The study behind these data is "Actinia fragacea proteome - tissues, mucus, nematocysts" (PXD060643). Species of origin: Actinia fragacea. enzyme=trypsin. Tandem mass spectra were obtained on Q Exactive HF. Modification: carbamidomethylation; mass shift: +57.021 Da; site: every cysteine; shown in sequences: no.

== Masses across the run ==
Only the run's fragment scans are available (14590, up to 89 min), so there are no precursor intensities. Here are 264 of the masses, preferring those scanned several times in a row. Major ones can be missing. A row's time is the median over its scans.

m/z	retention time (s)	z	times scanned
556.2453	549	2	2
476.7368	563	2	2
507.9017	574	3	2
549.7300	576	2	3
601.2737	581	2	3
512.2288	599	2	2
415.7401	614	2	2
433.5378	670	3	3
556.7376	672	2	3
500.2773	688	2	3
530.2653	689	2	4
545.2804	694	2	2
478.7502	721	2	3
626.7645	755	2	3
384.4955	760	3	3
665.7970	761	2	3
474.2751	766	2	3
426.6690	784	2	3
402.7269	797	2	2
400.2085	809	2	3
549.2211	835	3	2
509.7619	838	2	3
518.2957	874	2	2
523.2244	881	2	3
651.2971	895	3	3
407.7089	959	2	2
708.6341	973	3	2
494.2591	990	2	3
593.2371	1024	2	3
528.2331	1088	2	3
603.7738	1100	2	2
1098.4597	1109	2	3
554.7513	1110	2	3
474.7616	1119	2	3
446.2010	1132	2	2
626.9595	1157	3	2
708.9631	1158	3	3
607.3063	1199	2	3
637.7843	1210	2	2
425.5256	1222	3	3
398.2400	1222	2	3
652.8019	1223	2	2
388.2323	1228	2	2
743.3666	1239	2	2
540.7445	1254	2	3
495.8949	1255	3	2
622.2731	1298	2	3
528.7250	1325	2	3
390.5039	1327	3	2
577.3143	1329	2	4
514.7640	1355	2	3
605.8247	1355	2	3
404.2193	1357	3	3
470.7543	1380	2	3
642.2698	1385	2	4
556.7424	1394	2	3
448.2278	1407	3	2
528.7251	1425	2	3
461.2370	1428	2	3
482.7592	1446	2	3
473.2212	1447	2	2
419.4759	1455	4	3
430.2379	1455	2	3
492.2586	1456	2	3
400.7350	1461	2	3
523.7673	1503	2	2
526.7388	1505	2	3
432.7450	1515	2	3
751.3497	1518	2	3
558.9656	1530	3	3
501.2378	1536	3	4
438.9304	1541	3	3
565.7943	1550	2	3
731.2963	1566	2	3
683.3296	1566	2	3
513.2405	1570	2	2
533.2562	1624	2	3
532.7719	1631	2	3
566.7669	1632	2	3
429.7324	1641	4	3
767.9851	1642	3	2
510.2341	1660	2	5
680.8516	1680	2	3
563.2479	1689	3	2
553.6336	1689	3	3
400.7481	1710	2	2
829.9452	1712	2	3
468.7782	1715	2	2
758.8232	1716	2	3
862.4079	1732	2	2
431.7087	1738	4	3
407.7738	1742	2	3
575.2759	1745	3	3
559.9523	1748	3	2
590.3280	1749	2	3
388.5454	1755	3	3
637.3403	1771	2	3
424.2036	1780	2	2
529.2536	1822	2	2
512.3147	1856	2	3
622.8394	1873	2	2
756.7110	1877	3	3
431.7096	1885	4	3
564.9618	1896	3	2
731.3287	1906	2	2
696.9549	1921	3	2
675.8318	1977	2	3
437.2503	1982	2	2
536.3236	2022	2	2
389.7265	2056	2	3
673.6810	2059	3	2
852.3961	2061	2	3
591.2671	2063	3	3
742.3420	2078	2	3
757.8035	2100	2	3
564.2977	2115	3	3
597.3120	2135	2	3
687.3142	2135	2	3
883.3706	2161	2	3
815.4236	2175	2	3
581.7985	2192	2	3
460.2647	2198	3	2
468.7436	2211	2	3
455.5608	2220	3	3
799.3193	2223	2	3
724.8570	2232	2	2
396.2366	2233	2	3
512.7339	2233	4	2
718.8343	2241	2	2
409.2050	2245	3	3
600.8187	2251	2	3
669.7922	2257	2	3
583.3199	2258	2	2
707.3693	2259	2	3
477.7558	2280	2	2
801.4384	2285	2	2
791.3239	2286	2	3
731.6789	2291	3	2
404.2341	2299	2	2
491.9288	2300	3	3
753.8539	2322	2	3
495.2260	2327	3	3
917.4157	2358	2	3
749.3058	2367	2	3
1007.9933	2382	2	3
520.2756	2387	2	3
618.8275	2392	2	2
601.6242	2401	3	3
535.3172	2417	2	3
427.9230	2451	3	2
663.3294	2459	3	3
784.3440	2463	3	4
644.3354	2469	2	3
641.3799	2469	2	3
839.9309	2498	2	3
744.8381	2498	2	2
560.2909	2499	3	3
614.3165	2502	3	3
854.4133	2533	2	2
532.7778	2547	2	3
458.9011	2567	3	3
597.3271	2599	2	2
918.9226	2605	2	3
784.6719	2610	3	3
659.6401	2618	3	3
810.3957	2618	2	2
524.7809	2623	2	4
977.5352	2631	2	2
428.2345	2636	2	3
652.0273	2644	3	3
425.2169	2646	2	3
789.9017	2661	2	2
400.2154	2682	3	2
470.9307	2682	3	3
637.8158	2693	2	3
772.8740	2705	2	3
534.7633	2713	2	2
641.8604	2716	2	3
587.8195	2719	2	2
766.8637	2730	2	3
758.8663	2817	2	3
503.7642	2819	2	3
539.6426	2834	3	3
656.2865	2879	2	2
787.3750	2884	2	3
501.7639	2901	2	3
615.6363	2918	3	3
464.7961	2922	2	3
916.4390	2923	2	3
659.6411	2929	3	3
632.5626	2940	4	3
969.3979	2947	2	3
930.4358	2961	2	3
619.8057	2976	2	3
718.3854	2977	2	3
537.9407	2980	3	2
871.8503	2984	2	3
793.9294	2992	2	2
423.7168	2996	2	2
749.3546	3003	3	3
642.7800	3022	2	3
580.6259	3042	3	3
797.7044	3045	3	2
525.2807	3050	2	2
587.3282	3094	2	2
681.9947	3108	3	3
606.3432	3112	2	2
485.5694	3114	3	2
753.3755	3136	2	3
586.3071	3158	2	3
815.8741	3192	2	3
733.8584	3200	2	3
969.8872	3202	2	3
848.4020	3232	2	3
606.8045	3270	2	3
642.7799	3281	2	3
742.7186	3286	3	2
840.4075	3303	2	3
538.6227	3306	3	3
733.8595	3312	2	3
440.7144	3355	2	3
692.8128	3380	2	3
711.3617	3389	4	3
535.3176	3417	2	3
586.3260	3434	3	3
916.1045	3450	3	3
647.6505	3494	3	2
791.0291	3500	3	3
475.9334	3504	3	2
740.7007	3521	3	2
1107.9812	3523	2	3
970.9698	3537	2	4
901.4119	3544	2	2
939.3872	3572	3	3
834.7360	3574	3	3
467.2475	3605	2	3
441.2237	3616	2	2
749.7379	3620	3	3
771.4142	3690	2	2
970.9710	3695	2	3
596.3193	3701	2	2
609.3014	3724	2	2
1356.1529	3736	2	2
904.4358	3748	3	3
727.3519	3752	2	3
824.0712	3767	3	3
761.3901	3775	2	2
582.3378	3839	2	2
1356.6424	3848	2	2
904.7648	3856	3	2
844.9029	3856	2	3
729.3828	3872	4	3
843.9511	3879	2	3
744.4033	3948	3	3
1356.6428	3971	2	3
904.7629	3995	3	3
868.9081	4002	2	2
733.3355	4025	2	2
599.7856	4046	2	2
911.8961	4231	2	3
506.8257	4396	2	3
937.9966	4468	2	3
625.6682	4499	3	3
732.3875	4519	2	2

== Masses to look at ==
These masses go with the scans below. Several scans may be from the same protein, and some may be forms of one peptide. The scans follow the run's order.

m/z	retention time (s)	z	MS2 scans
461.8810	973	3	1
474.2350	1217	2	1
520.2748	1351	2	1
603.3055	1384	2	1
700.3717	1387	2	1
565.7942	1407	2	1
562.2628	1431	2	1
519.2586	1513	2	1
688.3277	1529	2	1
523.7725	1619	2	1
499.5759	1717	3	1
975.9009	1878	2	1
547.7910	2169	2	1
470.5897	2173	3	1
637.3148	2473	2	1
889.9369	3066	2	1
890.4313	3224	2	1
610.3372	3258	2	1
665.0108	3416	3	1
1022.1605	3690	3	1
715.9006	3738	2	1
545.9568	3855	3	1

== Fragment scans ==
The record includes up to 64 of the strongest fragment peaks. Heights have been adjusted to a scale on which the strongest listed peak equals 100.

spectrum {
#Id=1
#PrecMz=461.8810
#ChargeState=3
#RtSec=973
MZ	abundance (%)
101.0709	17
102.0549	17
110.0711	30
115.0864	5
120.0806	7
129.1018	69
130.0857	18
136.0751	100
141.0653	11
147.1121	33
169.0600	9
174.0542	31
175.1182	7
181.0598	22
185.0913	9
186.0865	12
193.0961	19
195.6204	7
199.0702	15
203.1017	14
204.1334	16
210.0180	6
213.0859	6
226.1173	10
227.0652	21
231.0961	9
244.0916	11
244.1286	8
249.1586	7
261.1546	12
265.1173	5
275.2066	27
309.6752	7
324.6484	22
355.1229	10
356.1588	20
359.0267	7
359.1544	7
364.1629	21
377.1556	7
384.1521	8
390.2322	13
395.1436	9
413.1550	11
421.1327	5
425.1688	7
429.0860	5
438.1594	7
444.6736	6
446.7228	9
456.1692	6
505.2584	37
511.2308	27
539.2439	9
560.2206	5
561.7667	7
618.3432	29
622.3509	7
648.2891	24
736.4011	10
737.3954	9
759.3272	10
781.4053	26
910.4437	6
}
Sequence: EDQTEYLDDKK (confidence 0.99)
Explained peaks: 101.0709: Imm-Q | 102.0549: a1 | 129.1018: y1-H2O | 130.0857: y1-NH3 | 136.0751: Imm-Y | 147.1121: y1 | 195.6204: y3^2+ | 227.0652: b2-H2O | 244.1286: y4-H2O^2+ | 275.2066: y2 | 309.6752: y5^2+ | 355.1229: b3-H2O | 359.1544: internal-QTE | 390.2322: y3 | 446.7228: y7-H2O^2+ | 456.1692: b4-H2O | 505.2584: y4 | 561.7667: y9-NH3^2+ | 618.3432: y5 | 781.4053: y6 | 910.4437: y7

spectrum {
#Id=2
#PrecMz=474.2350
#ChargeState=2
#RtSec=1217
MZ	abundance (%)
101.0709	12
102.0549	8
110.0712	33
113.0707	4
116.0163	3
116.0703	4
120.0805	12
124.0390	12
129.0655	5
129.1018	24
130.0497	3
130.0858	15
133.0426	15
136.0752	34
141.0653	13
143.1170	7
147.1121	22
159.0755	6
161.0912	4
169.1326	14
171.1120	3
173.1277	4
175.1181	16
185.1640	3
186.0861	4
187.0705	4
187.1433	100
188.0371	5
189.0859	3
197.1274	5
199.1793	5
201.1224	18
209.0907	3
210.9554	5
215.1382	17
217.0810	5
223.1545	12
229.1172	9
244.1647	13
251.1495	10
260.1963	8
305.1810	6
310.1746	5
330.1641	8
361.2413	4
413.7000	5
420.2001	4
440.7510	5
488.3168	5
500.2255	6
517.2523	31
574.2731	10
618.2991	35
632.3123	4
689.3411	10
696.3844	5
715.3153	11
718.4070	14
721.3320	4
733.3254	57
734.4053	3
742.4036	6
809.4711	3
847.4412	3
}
Sequence: TLDTPMNR (confidence 0.99)
Explained peaks: 175.1181: y1 | 187.1433: a2 | 197.1274: b2-H2O | 215.1382: b2 | 330.1641: b3 | 420.2001: y3 | 500.2255: y4-NH3 | 517.2523: y4 | 618.2991: y5 | 715.3153: y6-H2O | 733.3254: y6

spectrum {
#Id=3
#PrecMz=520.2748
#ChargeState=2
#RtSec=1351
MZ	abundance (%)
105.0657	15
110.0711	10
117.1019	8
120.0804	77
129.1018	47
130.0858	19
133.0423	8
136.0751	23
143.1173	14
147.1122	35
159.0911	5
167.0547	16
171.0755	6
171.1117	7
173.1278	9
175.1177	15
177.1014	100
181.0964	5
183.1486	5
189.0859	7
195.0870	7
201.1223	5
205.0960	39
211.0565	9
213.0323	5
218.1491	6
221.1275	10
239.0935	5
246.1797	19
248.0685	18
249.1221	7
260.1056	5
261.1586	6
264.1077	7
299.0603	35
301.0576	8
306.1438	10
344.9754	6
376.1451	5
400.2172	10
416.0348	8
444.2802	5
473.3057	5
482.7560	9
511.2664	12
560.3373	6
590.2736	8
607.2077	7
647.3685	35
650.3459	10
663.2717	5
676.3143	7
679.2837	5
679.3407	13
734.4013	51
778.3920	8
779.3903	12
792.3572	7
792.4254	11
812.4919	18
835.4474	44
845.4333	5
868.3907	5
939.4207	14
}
Sequence: GFTSSSNIVK (confidence 0.99)
Explained peaks: 120.0804: Imm-F | 129.1018: y1-H2O | 130.0858: y1-NH3 | 147.1122: y1 | 171.0755: internal-TS-H2O | 177.1014: a2 | 189.0859: internal-TS | 205.0960: b2 | 221.1275: internal-FT-CO | 246.1797: y2 | 249.1221: internal-FT | 306.1438: b3 | 376.1451: internal-SSSN | 473.3057: y4 | 482.7560: y9-H2O^2+ | 511.2664: parent-H2O^2+ | 560.3373: y5 | 647.3685: y6 | 663.2717: b7-H2O | 734.4013: y7 | 835.4474: y8

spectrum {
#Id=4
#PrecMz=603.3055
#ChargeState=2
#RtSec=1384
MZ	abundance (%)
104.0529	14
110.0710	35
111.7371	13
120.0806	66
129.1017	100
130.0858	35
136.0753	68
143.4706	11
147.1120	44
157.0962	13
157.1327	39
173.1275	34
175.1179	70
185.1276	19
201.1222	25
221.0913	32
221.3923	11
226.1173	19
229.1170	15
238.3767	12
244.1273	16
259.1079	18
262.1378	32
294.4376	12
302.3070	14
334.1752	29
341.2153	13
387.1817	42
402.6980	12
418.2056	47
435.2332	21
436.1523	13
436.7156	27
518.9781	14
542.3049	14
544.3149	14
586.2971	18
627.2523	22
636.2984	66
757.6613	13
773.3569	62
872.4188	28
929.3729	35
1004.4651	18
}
Sequence: YGIVHGSVMDK (confidence 0.99)
Explained peaks: 104.0529: Imm-M | 110.0710: Imm-H | 129.1017: y1-H2O | 130.0858: y1-NH3 | 136.0753: Imm-Y | 147.1120: y1 | 221.0913: b2 | 244.1273: y2-H2O | 262.1378: y2 | 334.1752: b3 | 387.1817: y7^2+ | 436.7156: y8^2+ | 636.2984: y6 | 773.3569: y7 | 872.4188: y8

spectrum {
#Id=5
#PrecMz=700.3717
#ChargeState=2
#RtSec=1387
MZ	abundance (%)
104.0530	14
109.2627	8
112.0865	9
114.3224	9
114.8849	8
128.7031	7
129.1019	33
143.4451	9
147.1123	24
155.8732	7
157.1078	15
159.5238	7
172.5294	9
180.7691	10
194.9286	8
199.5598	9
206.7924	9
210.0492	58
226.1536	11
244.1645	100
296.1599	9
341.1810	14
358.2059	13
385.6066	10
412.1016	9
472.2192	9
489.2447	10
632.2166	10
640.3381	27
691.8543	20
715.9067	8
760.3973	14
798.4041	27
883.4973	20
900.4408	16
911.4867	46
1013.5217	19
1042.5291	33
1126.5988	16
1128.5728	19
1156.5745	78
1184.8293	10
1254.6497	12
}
Sequence: RPISADSAIMNPK (confidence 0.99)
Explained peaks: 104.0530: Imm-M | 112.0865: Imm-R-NH3 | 129.1019: y1-H2O | 147.1123: y1 | 226.1536: y2-H2O | 244.1645: y2 | 341.1810: y3-NH3 | 358.2059: y3 | 472.2192: y4-NH3 | 489.2447: y4 | 640.3381: b6 | 691.8543: parent-NH3^2+ | 760.3973: y7 | 798.4041: b8 | 883.4973: a9 | 911.4867: b9 | 1042.5291: b10 | 1128.5728: y11-H2O | 1156.5745: b11

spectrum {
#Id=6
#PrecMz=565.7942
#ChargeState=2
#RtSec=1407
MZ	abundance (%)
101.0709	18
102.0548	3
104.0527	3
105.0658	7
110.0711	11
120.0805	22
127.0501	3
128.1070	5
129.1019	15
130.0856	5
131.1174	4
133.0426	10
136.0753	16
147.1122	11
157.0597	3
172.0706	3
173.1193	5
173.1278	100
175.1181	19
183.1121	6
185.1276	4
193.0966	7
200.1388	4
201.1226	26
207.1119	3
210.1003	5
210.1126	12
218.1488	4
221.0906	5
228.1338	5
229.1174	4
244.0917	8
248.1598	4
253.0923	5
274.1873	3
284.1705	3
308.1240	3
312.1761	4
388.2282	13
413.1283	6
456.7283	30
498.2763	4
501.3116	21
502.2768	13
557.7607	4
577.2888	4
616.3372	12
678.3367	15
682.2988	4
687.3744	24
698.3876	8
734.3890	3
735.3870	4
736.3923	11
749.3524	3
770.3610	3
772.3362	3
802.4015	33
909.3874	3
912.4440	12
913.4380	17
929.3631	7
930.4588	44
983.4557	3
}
Sequence: TVQDADLNVR (confidence 0.99)
Explained peaks: 101.0709: Imm-Q | 173.1278: a2 | 175.1181: y1 | 183.1121: b2-H2O | 200.1388: internal-VQ-CO | 201.1226: b2 | 228.1338: internal-VQ | 229.1174: internal-DL | 244.0917: internal-QD | 274.1873: y2 | 388.2282: y3 | 456.7283: y8-H2O^2+ | 501.3116: y4 | 616.3372: y5 | 687.3744: y6 | 802.4015: y7 | 912.4440: y8-H2O | 913.4380: y8-NH3 | 930.4588: y8

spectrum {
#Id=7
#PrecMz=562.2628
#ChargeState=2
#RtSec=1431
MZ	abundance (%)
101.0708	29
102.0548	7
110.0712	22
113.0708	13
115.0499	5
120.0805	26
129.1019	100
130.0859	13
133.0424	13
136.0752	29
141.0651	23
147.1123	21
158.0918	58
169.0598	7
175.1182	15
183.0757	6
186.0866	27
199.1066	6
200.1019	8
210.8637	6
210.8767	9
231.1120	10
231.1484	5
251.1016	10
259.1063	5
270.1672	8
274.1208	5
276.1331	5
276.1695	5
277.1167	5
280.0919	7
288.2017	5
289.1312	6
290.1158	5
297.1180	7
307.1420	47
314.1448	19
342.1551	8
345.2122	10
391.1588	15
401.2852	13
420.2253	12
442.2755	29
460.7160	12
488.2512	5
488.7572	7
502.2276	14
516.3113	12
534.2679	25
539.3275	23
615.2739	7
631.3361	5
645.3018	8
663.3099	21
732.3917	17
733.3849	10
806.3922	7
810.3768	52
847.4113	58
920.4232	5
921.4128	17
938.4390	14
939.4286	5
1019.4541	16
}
Sequence: NAQFENLCK (confidence 0.99)
Explained peaks: 101.0708: Imm-Q | 102.0548: Imm-E | 120.0805: Imm-F | 129.1019: y1-H2O | 130.0859: y1-NH3 | 133.0424: Imm-C(cam) | 147.1123: y1 | 158.0918: a2 | 169.0598: b2-NH3 | 186.0866: b2 | 289.1312: y2-H2O | 290.1158: y2-NH3 | 297.1180: b3-NH3 | 307.1420: y2 | 314.1448: b3 | 391.1588: internal-FEN | 420.2253: y3 | 460.7160: y7-H2O^2+ | 534.2679: y4 | 645.3018: y5-H2O | 663.3099: y5 | 810.3768: y6 | 920.4232: y7-H2O | 921.4128: y7-NH3 | 938.4390: y7

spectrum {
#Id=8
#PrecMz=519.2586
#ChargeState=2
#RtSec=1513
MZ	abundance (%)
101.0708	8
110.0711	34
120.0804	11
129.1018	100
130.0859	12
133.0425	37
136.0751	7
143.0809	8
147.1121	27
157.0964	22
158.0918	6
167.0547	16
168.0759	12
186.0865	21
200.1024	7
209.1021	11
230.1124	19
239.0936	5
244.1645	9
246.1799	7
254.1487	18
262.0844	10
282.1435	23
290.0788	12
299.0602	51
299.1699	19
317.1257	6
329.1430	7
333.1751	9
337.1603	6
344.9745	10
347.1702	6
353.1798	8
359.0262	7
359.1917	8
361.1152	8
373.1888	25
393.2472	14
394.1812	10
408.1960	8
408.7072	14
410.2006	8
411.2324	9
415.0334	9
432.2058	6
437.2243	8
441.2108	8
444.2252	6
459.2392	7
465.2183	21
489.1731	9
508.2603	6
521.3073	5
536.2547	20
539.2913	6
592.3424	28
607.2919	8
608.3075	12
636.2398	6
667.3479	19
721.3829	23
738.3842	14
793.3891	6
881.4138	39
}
Sequence: GVCEAQFVK (confidence 0.99)
Explained peaks: 101.0708: Imm-Q | 120.0804: Imm-F | 129.1018: a2 | 130.0859: y1-NH3 | 133.0425: Imm-C(cam) | 147.1121: y1 | 157.0964: b2 | 246.1799: y2 | 317.1257: b3 | 329.1430: internal-EAQ | 347.1702: internal-AQF | 361.1152: internal-CEA | 393.2472: y3 | 432.2058: y7-H2O^2+ | 441.2108: y7^2+ | 489.1731: internal-CEAQ | 521.3073: y4 | 592.3424: y5 | 721.3829: y6 | 881.4138: y7

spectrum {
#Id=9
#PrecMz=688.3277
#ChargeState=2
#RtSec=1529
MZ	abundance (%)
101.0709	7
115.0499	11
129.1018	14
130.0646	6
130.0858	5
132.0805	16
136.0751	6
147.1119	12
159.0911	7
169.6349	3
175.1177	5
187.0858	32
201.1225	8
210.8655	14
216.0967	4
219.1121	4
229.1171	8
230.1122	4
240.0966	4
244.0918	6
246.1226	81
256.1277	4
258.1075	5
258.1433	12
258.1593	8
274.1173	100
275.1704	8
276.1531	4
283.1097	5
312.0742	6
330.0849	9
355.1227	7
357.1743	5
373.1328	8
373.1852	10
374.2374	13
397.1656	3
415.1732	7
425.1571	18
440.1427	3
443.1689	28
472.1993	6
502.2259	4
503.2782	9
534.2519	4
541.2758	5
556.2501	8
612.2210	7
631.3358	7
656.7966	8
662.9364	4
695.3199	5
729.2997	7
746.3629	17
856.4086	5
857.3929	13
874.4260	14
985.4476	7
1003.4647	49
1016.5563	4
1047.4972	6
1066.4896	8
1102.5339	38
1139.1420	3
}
Sequence: SWVEQDQEVQK (confidence 0.99)
Explained peaks: 101.0709: Imm-Q | 129.1018: y1-H2O | 130.0858: y1-NH3 | 147.1119: y1 | 159.0911: Imm-W | 201.1225: internal-VE-CO | 216.0967: internal-QD-CO | 229.1171: internal-VE | 230.1122: internal-EQ-CO | 240.0966: internal-EQ-H2O | 244.0918: internal-QD | 246.1226: a2 | 258.1075: internal-EQ | 258.1433: y2-NH3 | 274.1173: b2 | 275.1704: y2 | 355.1227: internal-EQD-H2O | 357.1743: internal-VEQ | 373.1328: internal-EQD | 373.1852: b3 | 374.2374: y3 | 472.1993: internal-VEQD | 502.2259: b4 | 503.2782: y4 | 631.3358: y5 | 746.3629: y6 | 856.4086: y7-H2O | 857.3929: y7-NH3 | 874.4260: y7 | 985.4476: y8-H2O | 1003.4647: y8 | 1102.5339: y9

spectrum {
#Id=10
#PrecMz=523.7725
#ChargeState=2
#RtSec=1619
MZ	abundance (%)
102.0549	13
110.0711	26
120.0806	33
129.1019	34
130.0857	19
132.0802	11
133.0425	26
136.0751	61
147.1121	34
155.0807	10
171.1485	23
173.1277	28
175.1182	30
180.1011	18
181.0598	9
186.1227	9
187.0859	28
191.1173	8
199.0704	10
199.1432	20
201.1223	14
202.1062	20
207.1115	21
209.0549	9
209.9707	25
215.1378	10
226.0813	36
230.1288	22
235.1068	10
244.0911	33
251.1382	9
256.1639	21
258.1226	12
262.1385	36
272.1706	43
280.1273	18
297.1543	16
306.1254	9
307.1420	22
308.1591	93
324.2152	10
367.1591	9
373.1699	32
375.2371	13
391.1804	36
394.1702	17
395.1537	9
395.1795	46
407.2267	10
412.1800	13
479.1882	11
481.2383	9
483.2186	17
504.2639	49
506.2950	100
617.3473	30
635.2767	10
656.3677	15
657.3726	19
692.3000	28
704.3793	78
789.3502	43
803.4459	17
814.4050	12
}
Sequence: ENVSLIEDK (confidence 0.99)
Explained peaks: 102.0549: a1 | 129.1019: y1-H2O | 130.0857: y1-NH3 | 147.1121: y1 | 226.0813: b2-H2O | 244.0911: b2 | 262.1385: y2 | 373.1699: y3-H2O | 391.1804: y3 | 412.1800: b4-H2O | 504.2639: y4 | 617.3473: y5 | 704.3793: y6 | 803.4459: y7

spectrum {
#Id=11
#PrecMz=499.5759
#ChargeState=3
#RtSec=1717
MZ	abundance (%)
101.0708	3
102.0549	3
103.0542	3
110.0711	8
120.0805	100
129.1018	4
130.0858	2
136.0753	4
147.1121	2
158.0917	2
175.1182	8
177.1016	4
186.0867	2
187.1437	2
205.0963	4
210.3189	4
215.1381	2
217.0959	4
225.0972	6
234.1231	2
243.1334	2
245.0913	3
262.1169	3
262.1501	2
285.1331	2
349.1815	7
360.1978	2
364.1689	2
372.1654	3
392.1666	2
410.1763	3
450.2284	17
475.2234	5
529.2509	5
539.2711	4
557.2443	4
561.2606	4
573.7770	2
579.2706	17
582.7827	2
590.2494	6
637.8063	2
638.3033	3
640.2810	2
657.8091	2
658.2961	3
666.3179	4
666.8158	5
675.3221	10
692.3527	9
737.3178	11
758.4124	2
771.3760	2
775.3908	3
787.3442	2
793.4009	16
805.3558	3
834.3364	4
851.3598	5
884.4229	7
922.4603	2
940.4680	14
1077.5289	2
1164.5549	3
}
Sequence: FGQSHFTLETSSR (confidence 0.99)
Explained peaks: 101.0708: Imm-Q | 102.0549: Imm-E | 110.0711: Imm-H | 120.0805: Imm-F | 158.0917: y1-NH3 | 175.1182: y1 | 177.1016: a2 | 186.0867: internal-GQ | 187.1437: internal-TL-CO | 205.0963: b2 | 215.1381: internal-TL | 225.0972: internal-SH | 243.1334: internal-LE | 262.1501: y2 | 285.1331: internal-HF | 349.1815: y3 | 372.1654: internal-SHF | 410.1763: internal-GQSH | 450.2284: y4 | 529.2509: a5 | 539.2711: y9^2+ | 557.2443: b5 | 561.2606: y5-H2O | 573.7770: y10-H2O^2+ | 579.2706: y5 | 582.7827: y10^2+ | 637.8063: y11-H2O^2+ | 638.3033: y11-NH3^2+ | 666.3179: y12-H2O^2+ | 666.8158: y12-NH3^2+ | 675.3221: y12^2+ | 692.3527: y6 | 775.3908: y7-H2O | 787.3442: b7-H2O | 793.4009: y7 | 805.3558: b7 | 922.4603: y8-H2O | 940.4680: y8 | 1077.5289: y9 | 1164.5549: y10

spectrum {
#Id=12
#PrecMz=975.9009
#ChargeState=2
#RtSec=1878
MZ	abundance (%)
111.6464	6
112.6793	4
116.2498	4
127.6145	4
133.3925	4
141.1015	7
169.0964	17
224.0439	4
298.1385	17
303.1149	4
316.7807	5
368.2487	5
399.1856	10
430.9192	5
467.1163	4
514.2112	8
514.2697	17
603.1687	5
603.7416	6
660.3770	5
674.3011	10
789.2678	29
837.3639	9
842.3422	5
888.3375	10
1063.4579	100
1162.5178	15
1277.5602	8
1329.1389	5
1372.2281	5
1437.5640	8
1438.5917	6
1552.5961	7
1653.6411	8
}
Sequence: PAETDCDVPEYCPGNAR (confidence 0.99)
Explained peaks: 141.1015: a2 | 169.0964: b2 | 298.1385: b3 | 399.1856: b4 | 514.2112: b5 | 514.2697: y5 | 674.3011: y6 | 789.2678: b7 | 837.3639: y7 | 888.3375: b8 | 1063.4579: y9 | 1162.5178: y10 | 1277.5602: y11 | 1552.5961: y13 | 1653.6411: y14

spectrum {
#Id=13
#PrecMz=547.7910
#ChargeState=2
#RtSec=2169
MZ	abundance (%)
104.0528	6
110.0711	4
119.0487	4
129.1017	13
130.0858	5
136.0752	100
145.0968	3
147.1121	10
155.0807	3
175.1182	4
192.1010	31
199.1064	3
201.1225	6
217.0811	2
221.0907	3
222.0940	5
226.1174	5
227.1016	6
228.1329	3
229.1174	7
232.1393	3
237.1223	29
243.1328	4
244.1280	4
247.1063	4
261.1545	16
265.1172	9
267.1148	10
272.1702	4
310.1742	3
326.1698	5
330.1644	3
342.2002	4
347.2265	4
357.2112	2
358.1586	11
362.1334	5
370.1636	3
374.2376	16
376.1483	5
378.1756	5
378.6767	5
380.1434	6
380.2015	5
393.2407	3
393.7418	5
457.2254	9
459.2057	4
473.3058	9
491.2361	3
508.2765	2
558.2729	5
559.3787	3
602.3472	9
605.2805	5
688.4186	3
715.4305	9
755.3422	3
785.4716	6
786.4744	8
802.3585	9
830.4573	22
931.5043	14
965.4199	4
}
Sequence: YTDLEVLNK (confidence 0.99)
Explained peaks: 129.1017: y1-H2O | 130.0858: y1-NH3 | 136.0752: Imm-Y | 147.1121: y1 | 201.1225: internal-DL-CO | 217.0811: internal-TD | 228.1329: internal-LN | 229.1174: internal-DL | 237.1223: a2 | 243.1328: internal-LE | 244.1280: y2-NH3 | 247.1063: b2-H2O | 261.1545: y2 | 265.1172: b2 | 330.1644: internal-TDL | 342.2002: internal-LEV | 357.2112: y3-NH3 | 358.1586: internal-DLE | 362.1334: b3-H2O | 374.2376: y3 | 380.1434: b3 | 457.2254: internal-DLEV | 459.2057: internal-TDLE | 473.3058: y4 | 602.3472: y5 | 715.4305: y6 | 830.4573: y7 | 931.5043: y8
Probable co-eluting peptide: KNHPYDVPEVISLK/3 at m/z 546.97, with 347.2265: y3 | 380.2015: b3 | 559.3787: y5 | 688.4186: y6 | 755.3422: b6 | 785.4716: y7

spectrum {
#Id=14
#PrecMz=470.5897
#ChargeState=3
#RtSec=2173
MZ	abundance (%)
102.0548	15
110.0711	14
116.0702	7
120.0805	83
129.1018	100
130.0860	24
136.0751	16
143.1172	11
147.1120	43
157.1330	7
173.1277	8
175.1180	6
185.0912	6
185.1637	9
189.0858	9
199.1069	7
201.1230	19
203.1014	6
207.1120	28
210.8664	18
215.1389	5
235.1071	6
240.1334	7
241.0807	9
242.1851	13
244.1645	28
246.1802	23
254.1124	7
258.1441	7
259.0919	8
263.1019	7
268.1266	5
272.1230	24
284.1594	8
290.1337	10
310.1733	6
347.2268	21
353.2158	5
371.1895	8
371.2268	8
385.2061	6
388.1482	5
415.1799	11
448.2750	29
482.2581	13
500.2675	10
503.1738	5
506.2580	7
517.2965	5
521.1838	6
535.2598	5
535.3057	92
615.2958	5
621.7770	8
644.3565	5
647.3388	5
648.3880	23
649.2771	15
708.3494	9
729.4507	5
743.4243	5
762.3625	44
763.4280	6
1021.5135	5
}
Sequence: LKEEFDLSTTVK (confidence 0.99)
Explained peaks: 102.0548: Imm-E | 120.0805: Imm-F | 129.1018: y1-H2O | 130.0860: y1-NH3 | 147.1120: y1 | 173.1277: internal-LS-CO | 185.0912: internal-TT-H2O | 189.0858: internal-ST | 201.1230: internal-LS | 203.1014: internal-TT | 235.1071: internal-FD-CO | 240.1334: internal-KE-H2O | 241.0807: internal-EE-H2O | 242.1851: b2 | 246.1802: y2 | 258.1441: internal-KE | 259.0919: internal-EE | 263.1019: internal-FD | 272.1230: internal-STT-H2O | 290.1337: internal-STT | 347.2268: y3 | 353.2158: b3-H2O | 371.2268: b3 | 448.2750: y4 | 482.2581: b4-H2O | 500.2675: b4 | 517.2965: y5-H2O | 521.1838: internal-EEFD | 535.3057: y5 | 647.3388: b5 | 648.3880: y6 | 762.3625: b6 | 1021.5135: y9-H2O

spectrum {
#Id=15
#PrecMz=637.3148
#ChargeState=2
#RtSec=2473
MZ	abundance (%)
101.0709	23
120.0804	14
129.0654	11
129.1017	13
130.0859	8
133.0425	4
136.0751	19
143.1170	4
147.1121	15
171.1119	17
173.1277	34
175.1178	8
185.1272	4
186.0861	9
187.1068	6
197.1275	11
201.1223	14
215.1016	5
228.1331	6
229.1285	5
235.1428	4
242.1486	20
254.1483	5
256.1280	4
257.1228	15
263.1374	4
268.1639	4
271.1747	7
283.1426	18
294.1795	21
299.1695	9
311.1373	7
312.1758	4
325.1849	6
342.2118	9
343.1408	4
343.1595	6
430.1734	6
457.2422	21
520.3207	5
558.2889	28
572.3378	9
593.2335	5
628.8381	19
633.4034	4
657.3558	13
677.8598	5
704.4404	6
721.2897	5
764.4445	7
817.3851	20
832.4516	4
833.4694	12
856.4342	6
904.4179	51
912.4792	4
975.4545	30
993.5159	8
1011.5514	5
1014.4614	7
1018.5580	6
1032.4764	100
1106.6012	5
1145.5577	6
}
Sequence: GALGASCVTYFK (confidence 0.99)
Explained peaks: 101.0709: a2 | 120.0804: Imm-F | 129.0654: b2 | 129.1017: y1-H2O | 130.0859: y1-NH3 | 133.0425: Imm-C(cam) | 136.0751: Imm-Y | 143.1170: internal-LG-CO | 147.1121: y1 | 171.1119: internal-LG | 173.1277: internal-VT-CO | 185.1272: internal-AL | 201.1223: internal-VT | 242.1486: b3 | 271.1747: a4 | 283.1426: internal-YF-CO | 294.1795: y2 | 299.1695: b4 | 311.1373: internal-YF | 457.2422: b6 | 558.2889: y4 | 657.3558: y5 | 817.3851: b9 | 904.4179: y7 | 975.4545: y8 | 1014.4614: y9-H2O | 1032.4764: y9 | 1145.5577: y10

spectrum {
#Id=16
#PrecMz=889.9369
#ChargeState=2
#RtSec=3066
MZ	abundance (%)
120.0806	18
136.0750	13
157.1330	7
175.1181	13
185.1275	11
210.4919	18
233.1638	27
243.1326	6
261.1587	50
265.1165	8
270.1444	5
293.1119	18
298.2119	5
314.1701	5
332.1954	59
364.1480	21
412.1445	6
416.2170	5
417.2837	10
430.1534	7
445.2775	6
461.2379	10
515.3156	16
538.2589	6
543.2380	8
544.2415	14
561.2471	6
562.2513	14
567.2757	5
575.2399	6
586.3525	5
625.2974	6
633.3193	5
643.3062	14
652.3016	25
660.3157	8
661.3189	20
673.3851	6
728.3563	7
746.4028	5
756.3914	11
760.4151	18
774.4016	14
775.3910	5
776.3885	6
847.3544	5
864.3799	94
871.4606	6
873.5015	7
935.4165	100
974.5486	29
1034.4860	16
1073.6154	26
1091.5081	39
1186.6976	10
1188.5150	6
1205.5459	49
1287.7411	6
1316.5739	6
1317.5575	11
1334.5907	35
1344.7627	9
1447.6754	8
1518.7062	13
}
Sequence: FLALENGVAPDNAYER (confidence 0.99)
Explained peaks: 120.0806: Imm-F | 136.0750: Imm-Y | 157.1330: internal-LA-CO | 175.1181: y1 | 185.1275: internal-LA | 233.1638: a2 | 243.1326: internal-LE | 261.1587: b2 | 265.1165: internal-YE-CO | 293.1119: internal-YE | 298.2119: internal-LAL | 314.1701: internal-ALE | 332.1954: b3 | 364.1480: internal-AYE | 417.2837: a4 | 445.2775: b4 | 538.2589: y4 | 652.3016: y5 | 728.3563: b7-NH3 | 847.3544: y7-NH3 | 864.3799: y7 | 935.4165: y8 | 1034.4860: y9 | 1091.5081: y10 | 1188.5150: y11-NH3 | 1205.5459: y11 | 1316.5739: y12-H2O | 1317.5575: y12-NH3 | 1334.5907: y12 | 1447.6754: y13 | 1518.7062: y14

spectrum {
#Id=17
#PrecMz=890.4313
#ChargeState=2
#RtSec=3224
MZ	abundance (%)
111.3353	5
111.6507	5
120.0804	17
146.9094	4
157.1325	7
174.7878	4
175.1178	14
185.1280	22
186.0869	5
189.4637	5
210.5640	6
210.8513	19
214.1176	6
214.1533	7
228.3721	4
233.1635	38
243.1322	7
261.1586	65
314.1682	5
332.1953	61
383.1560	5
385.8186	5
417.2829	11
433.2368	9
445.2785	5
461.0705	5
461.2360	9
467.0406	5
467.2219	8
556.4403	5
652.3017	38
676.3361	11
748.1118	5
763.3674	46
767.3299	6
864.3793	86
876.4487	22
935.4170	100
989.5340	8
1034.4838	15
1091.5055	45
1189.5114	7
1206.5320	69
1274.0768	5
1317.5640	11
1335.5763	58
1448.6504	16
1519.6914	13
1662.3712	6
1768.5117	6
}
Against scan 16, this peptide measures about 0.99 Da heavier. The peaks in common include scan 16's b3, b4, y1, y5, y7, y8, y9 and y10. Shifted by that mass: that scan's y11 to 1206.5320, y12 to 1335.5763, y13 to 1448.6504, y14 to 1519.6914.
Sequence: FLALEN[Deamidated]GVAPDNAYER (confidence 0.99)
Explained peaks: 120.0804: Imm-F | 157.1325: internal-LA-CO | 175.1178: y1 | 185.1280: internal-LA | 186.0869: internal-NA | 233.1635: a2 | 243.1322: internal-LE | 261.1586: b2 | 314.1682: internal-ALE | 332.1953: b3 | 417.2829: a4 | 445.2785: b4 | 467.2219: y3 | 652.3017: y5 | 767.3299: y6 | 864.3793: y7 | 935.4170: y8 | 1034.4838: y9 | 1091.5055: y10 | 1189.5114: y11-NH3 | 1206.5320: y11 | 1317.5640: y12-H2O | 1335.5763: y12 | 1448.6504: y13 | 1519.6914: y14

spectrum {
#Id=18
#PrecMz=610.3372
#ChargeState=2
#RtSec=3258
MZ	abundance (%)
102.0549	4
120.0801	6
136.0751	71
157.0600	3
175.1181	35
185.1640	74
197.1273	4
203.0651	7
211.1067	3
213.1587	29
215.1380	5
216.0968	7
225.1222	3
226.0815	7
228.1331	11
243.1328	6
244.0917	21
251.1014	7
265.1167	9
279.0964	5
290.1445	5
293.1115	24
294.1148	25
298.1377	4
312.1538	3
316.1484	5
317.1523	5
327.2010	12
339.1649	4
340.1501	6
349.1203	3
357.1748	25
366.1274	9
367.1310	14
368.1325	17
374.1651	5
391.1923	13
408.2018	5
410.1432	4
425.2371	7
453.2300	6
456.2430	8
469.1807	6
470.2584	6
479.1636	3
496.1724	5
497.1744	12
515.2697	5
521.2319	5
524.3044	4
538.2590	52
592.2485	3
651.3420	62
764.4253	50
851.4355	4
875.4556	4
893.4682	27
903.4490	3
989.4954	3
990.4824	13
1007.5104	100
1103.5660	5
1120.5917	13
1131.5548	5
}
Sequence: VLNELLFTDR (confidence 0.99)
Explained peaks: 102.0549: Imm-E | 120.0801: Imm-F | 175.1181: y1 | 185.1640: a2 | 213.1587: b2 | 215.1380: internal-EL-CO | 216.0968: internal-NE-CO | 225.1222: internal-EL-H2O | 226.0815: internal-NE-H2O | 228.1331: internal-LN | 243.1328: internal-EL | 244.0917: internal-NE | 290.1445: y2 | 327.2010: b3 | 339.1649: internal-LNE-H2O | 357.1748: internal-LNE | 374.1651: y3-NH3 | 391.1923: y3 | 456.2430: b4 | 470.2584: internal-LNEL | 521.2319: y4-NH3 | 538.2590: y4 | 651.3420: y5 | 764.4253: y6 | 875.4556: y7-H2O | 893.4682: y7 | 989.4954: y8-H2O | 990.4824: y8-NH3 | 1007.5104: y8 | 1103.5660: y9-NH3 | 1120.5917: y9

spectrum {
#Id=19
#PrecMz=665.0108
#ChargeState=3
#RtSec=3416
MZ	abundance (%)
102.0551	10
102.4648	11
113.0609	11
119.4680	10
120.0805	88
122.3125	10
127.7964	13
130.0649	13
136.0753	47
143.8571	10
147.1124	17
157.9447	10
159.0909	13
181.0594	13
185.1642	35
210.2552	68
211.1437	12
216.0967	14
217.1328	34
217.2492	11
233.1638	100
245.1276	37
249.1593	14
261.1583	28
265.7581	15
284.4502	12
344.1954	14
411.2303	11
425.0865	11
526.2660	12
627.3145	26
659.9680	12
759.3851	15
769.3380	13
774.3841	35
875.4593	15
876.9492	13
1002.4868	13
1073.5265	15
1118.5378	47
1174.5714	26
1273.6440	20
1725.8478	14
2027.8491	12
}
Sequence: FLSQPFVTAEVFTGHQGK (confidence 0.99)
Explained peaks: 102.0551: Imm-E | 120.0805: Imm-F | 147.1124: y1 | 216.0967: internal-SQ | 217.1328: internal-PF-CO | 233.1638: a2 | 245.1276: internal-PF | 261.1583: b2 | 344.1954: internal-PFV | 526.2660: y5 | 627.3145: y6 | 759.3851: y14^2+ | 774.3841: y7 | 1002.4868: y9 | 1073.5265: y10 | 1174.5714: y11 | 1273.6440: y12

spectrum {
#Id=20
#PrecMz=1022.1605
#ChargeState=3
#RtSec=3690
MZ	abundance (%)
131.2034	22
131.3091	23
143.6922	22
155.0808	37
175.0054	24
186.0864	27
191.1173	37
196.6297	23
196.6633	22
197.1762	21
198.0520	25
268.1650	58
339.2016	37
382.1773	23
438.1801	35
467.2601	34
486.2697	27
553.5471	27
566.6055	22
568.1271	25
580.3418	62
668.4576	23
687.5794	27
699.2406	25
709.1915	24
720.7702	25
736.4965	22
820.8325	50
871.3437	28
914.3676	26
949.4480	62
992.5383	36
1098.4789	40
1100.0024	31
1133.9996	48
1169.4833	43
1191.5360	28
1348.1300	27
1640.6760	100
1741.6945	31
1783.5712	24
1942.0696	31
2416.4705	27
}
Sequence: not identified

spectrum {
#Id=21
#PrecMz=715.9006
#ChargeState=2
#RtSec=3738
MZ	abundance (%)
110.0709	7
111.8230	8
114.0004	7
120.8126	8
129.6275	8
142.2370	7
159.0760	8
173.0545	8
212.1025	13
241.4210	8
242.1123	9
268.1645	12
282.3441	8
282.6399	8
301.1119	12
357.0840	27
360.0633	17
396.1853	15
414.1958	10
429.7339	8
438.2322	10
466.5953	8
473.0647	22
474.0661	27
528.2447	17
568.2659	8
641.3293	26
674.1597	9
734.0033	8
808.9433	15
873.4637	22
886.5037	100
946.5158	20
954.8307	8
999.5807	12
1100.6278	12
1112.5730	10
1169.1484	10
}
Sequence: ASATTLPAVMELVK (confidence 0.90)
Explained peaks: 159.0760: b2 | 212.1025: b3-H2O | 268.1645: internal-PAV | 414.1958: b5-H2O | 528.2447: internal-PAVME | 641.3293: internal-PAVMEL | 886.5037: y8 | 999.5807: y9 | 1100.6278: y10

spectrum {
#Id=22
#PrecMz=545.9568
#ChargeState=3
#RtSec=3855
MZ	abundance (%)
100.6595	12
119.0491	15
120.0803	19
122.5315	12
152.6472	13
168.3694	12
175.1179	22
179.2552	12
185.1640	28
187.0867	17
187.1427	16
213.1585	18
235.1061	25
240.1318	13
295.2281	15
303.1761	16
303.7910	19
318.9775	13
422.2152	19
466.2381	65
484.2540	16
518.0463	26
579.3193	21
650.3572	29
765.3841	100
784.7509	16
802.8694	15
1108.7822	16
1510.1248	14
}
Sequence: VLTLCNAVDAIYQR (confidence 0.99)
Explained peaks: 175.1179: y1 | 185.1640: a2 | 213.1585: b2 | 303.1761: y2 | 466.2381: y3 | 579.3193: y4 | 650.3572: y5 | 765.3841: y6

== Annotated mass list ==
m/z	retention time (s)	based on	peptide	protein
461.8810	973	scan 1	EDQTEYLDDKK	Heat shock protein HSP 90-alpha-like (A0A6P8IJR4)
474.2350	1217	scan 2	TLDTPMNR	Dihydropteridine reductase (A0A6P8I7Z2)
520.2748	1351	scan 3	GFTSSSNIVK	Coactosin-like protein (A0A6P8HQV9)
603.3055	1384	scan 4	YGIVHGSVMDK	Coactosin-like protein (A0A6P8HQV9)
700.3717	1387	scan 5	RPISADSAIMNPK	Clathrin heavy chain (A0A6P8IR16)
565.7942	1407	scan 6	TVQDADLNVR	Cullin-associated NEDD8-dissociated protein 1-like isoform X1 (A0A6P8I7D8)
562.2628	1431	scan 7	NAQFENLCK	Heat shock protein HSP 90-alpha-like (A0A6P8IJR4)
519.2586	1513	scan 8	GVCEAQFVK	Uncharacterized protein LOC116305274 (A0A6P8IYI5)
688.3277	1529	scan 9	SWVEQDQEVQK	Dihydropteridine reductase (A0A6P8I7Z2)
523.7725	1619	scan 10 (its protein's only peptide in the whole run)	ENVSLIEDK	Uncharacterized protein LOC116308747 (A0A6P8J5U4) (rests on one peptide)
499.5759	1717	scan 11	FGQSHFTLETSSR	Coactosin-like protein (A0A6P8HQV9)
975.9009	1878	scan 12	PAETDCDVPEYCPGNAR	Disintegrin and metalloproteinase domain-containing protein 12-like (A0A6P8H0X6)
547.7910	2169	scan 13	YTDLEVLNK	Heat shock protein HSP 90-alpha-like (A0A6P8IJR4)
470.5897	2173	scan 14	LKEEFDLSTTVK	Coactosin-like protein (A0A6P8HQV9)
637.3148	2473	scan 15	GALGASCVTYFK	Dihydropteridine reductase (A0A6P8I7Z2)
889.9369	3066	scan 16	FLALENGVAPDNAYER	Hematopoietic prostaglandin D synthase-like isoform X1 (A0A6P8J0A8)
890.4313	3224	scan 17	FLALEN[Deamidated]GVAPDNAYER	Hematopoietic prostaglandin D synthase-like isoform X1 (A0A6P8J0A8)
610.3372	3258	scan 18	VLNELLFTDR	Uncharacterized protein LOC116305274 (A0A6P8IYI5)
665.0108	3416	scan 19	FLSQPFVTAEVFTGHQGK	ATP synthase subunit beta (A0A6P8IV21)
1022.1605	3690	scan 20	unknown	-
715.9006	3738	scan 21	ASATTLPAVMELVK	Cullin-associated NEDD8-dissociated protein 1-like isoform X1 (A0A6P8I7D8)
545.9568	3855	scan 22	VLTLCNAVDAIYQR	Disintegrin and metalloproteinase domain-containing protein 12-like (A0A6P8H0X6)

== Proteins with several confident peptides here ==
- Scans 1, 7 and 13: 3 peptides of Heat shock protein HSP 90-alpha-like (LOC116301725, A0A6P8IJR4, Actinia tenebrosa). These scans cover residues 191-201, 278-286 and 559-567 of its 728 residues.
- Scans 2, 9 and 15: 3 peptides of Dihydropteridine reductase (LOC116299613, A0A6P8I7Z2, Actinia tenebrosa). These scans cover residues 17-28, 56-66 and 181-188 of its 244 residues.
- Scans 3, 4, 11 and 14: 4 peptides of Coactosin-like protein (LOC116291949, A0A6P8HQV9, Actinia tenebrosa). These scans cover residues 71-82, 101-124 and 159-168 of its 326 residues.
- Scans 6 and 21: 2 peptides of Cullin-associated NEDD8-dissociated protein 1-like isoform X1 (LOC116298808, A0A6P8I7D8, Actinia tenebrosa). These scans cover residues 727-740 and 1017-1026 of its 1231 residues.
- Scans 8 and 18: 2 peptides of Uncharacterized protein LOC116305274 (LOC116305274, A0A6P8IYI5, Actinia tenebrosa). These scans cover residues 48-56 and 70-79 of its 192 residues.
- Scans 12 and 22: 2 peptides of Disintegrin and metalloproteinase domain-containing protein 12-like (LOC116286608, A0A6P8H0X6, Actinia tenebrosa). These scans cover residues 128-141 and 358-374 of its 389 residues.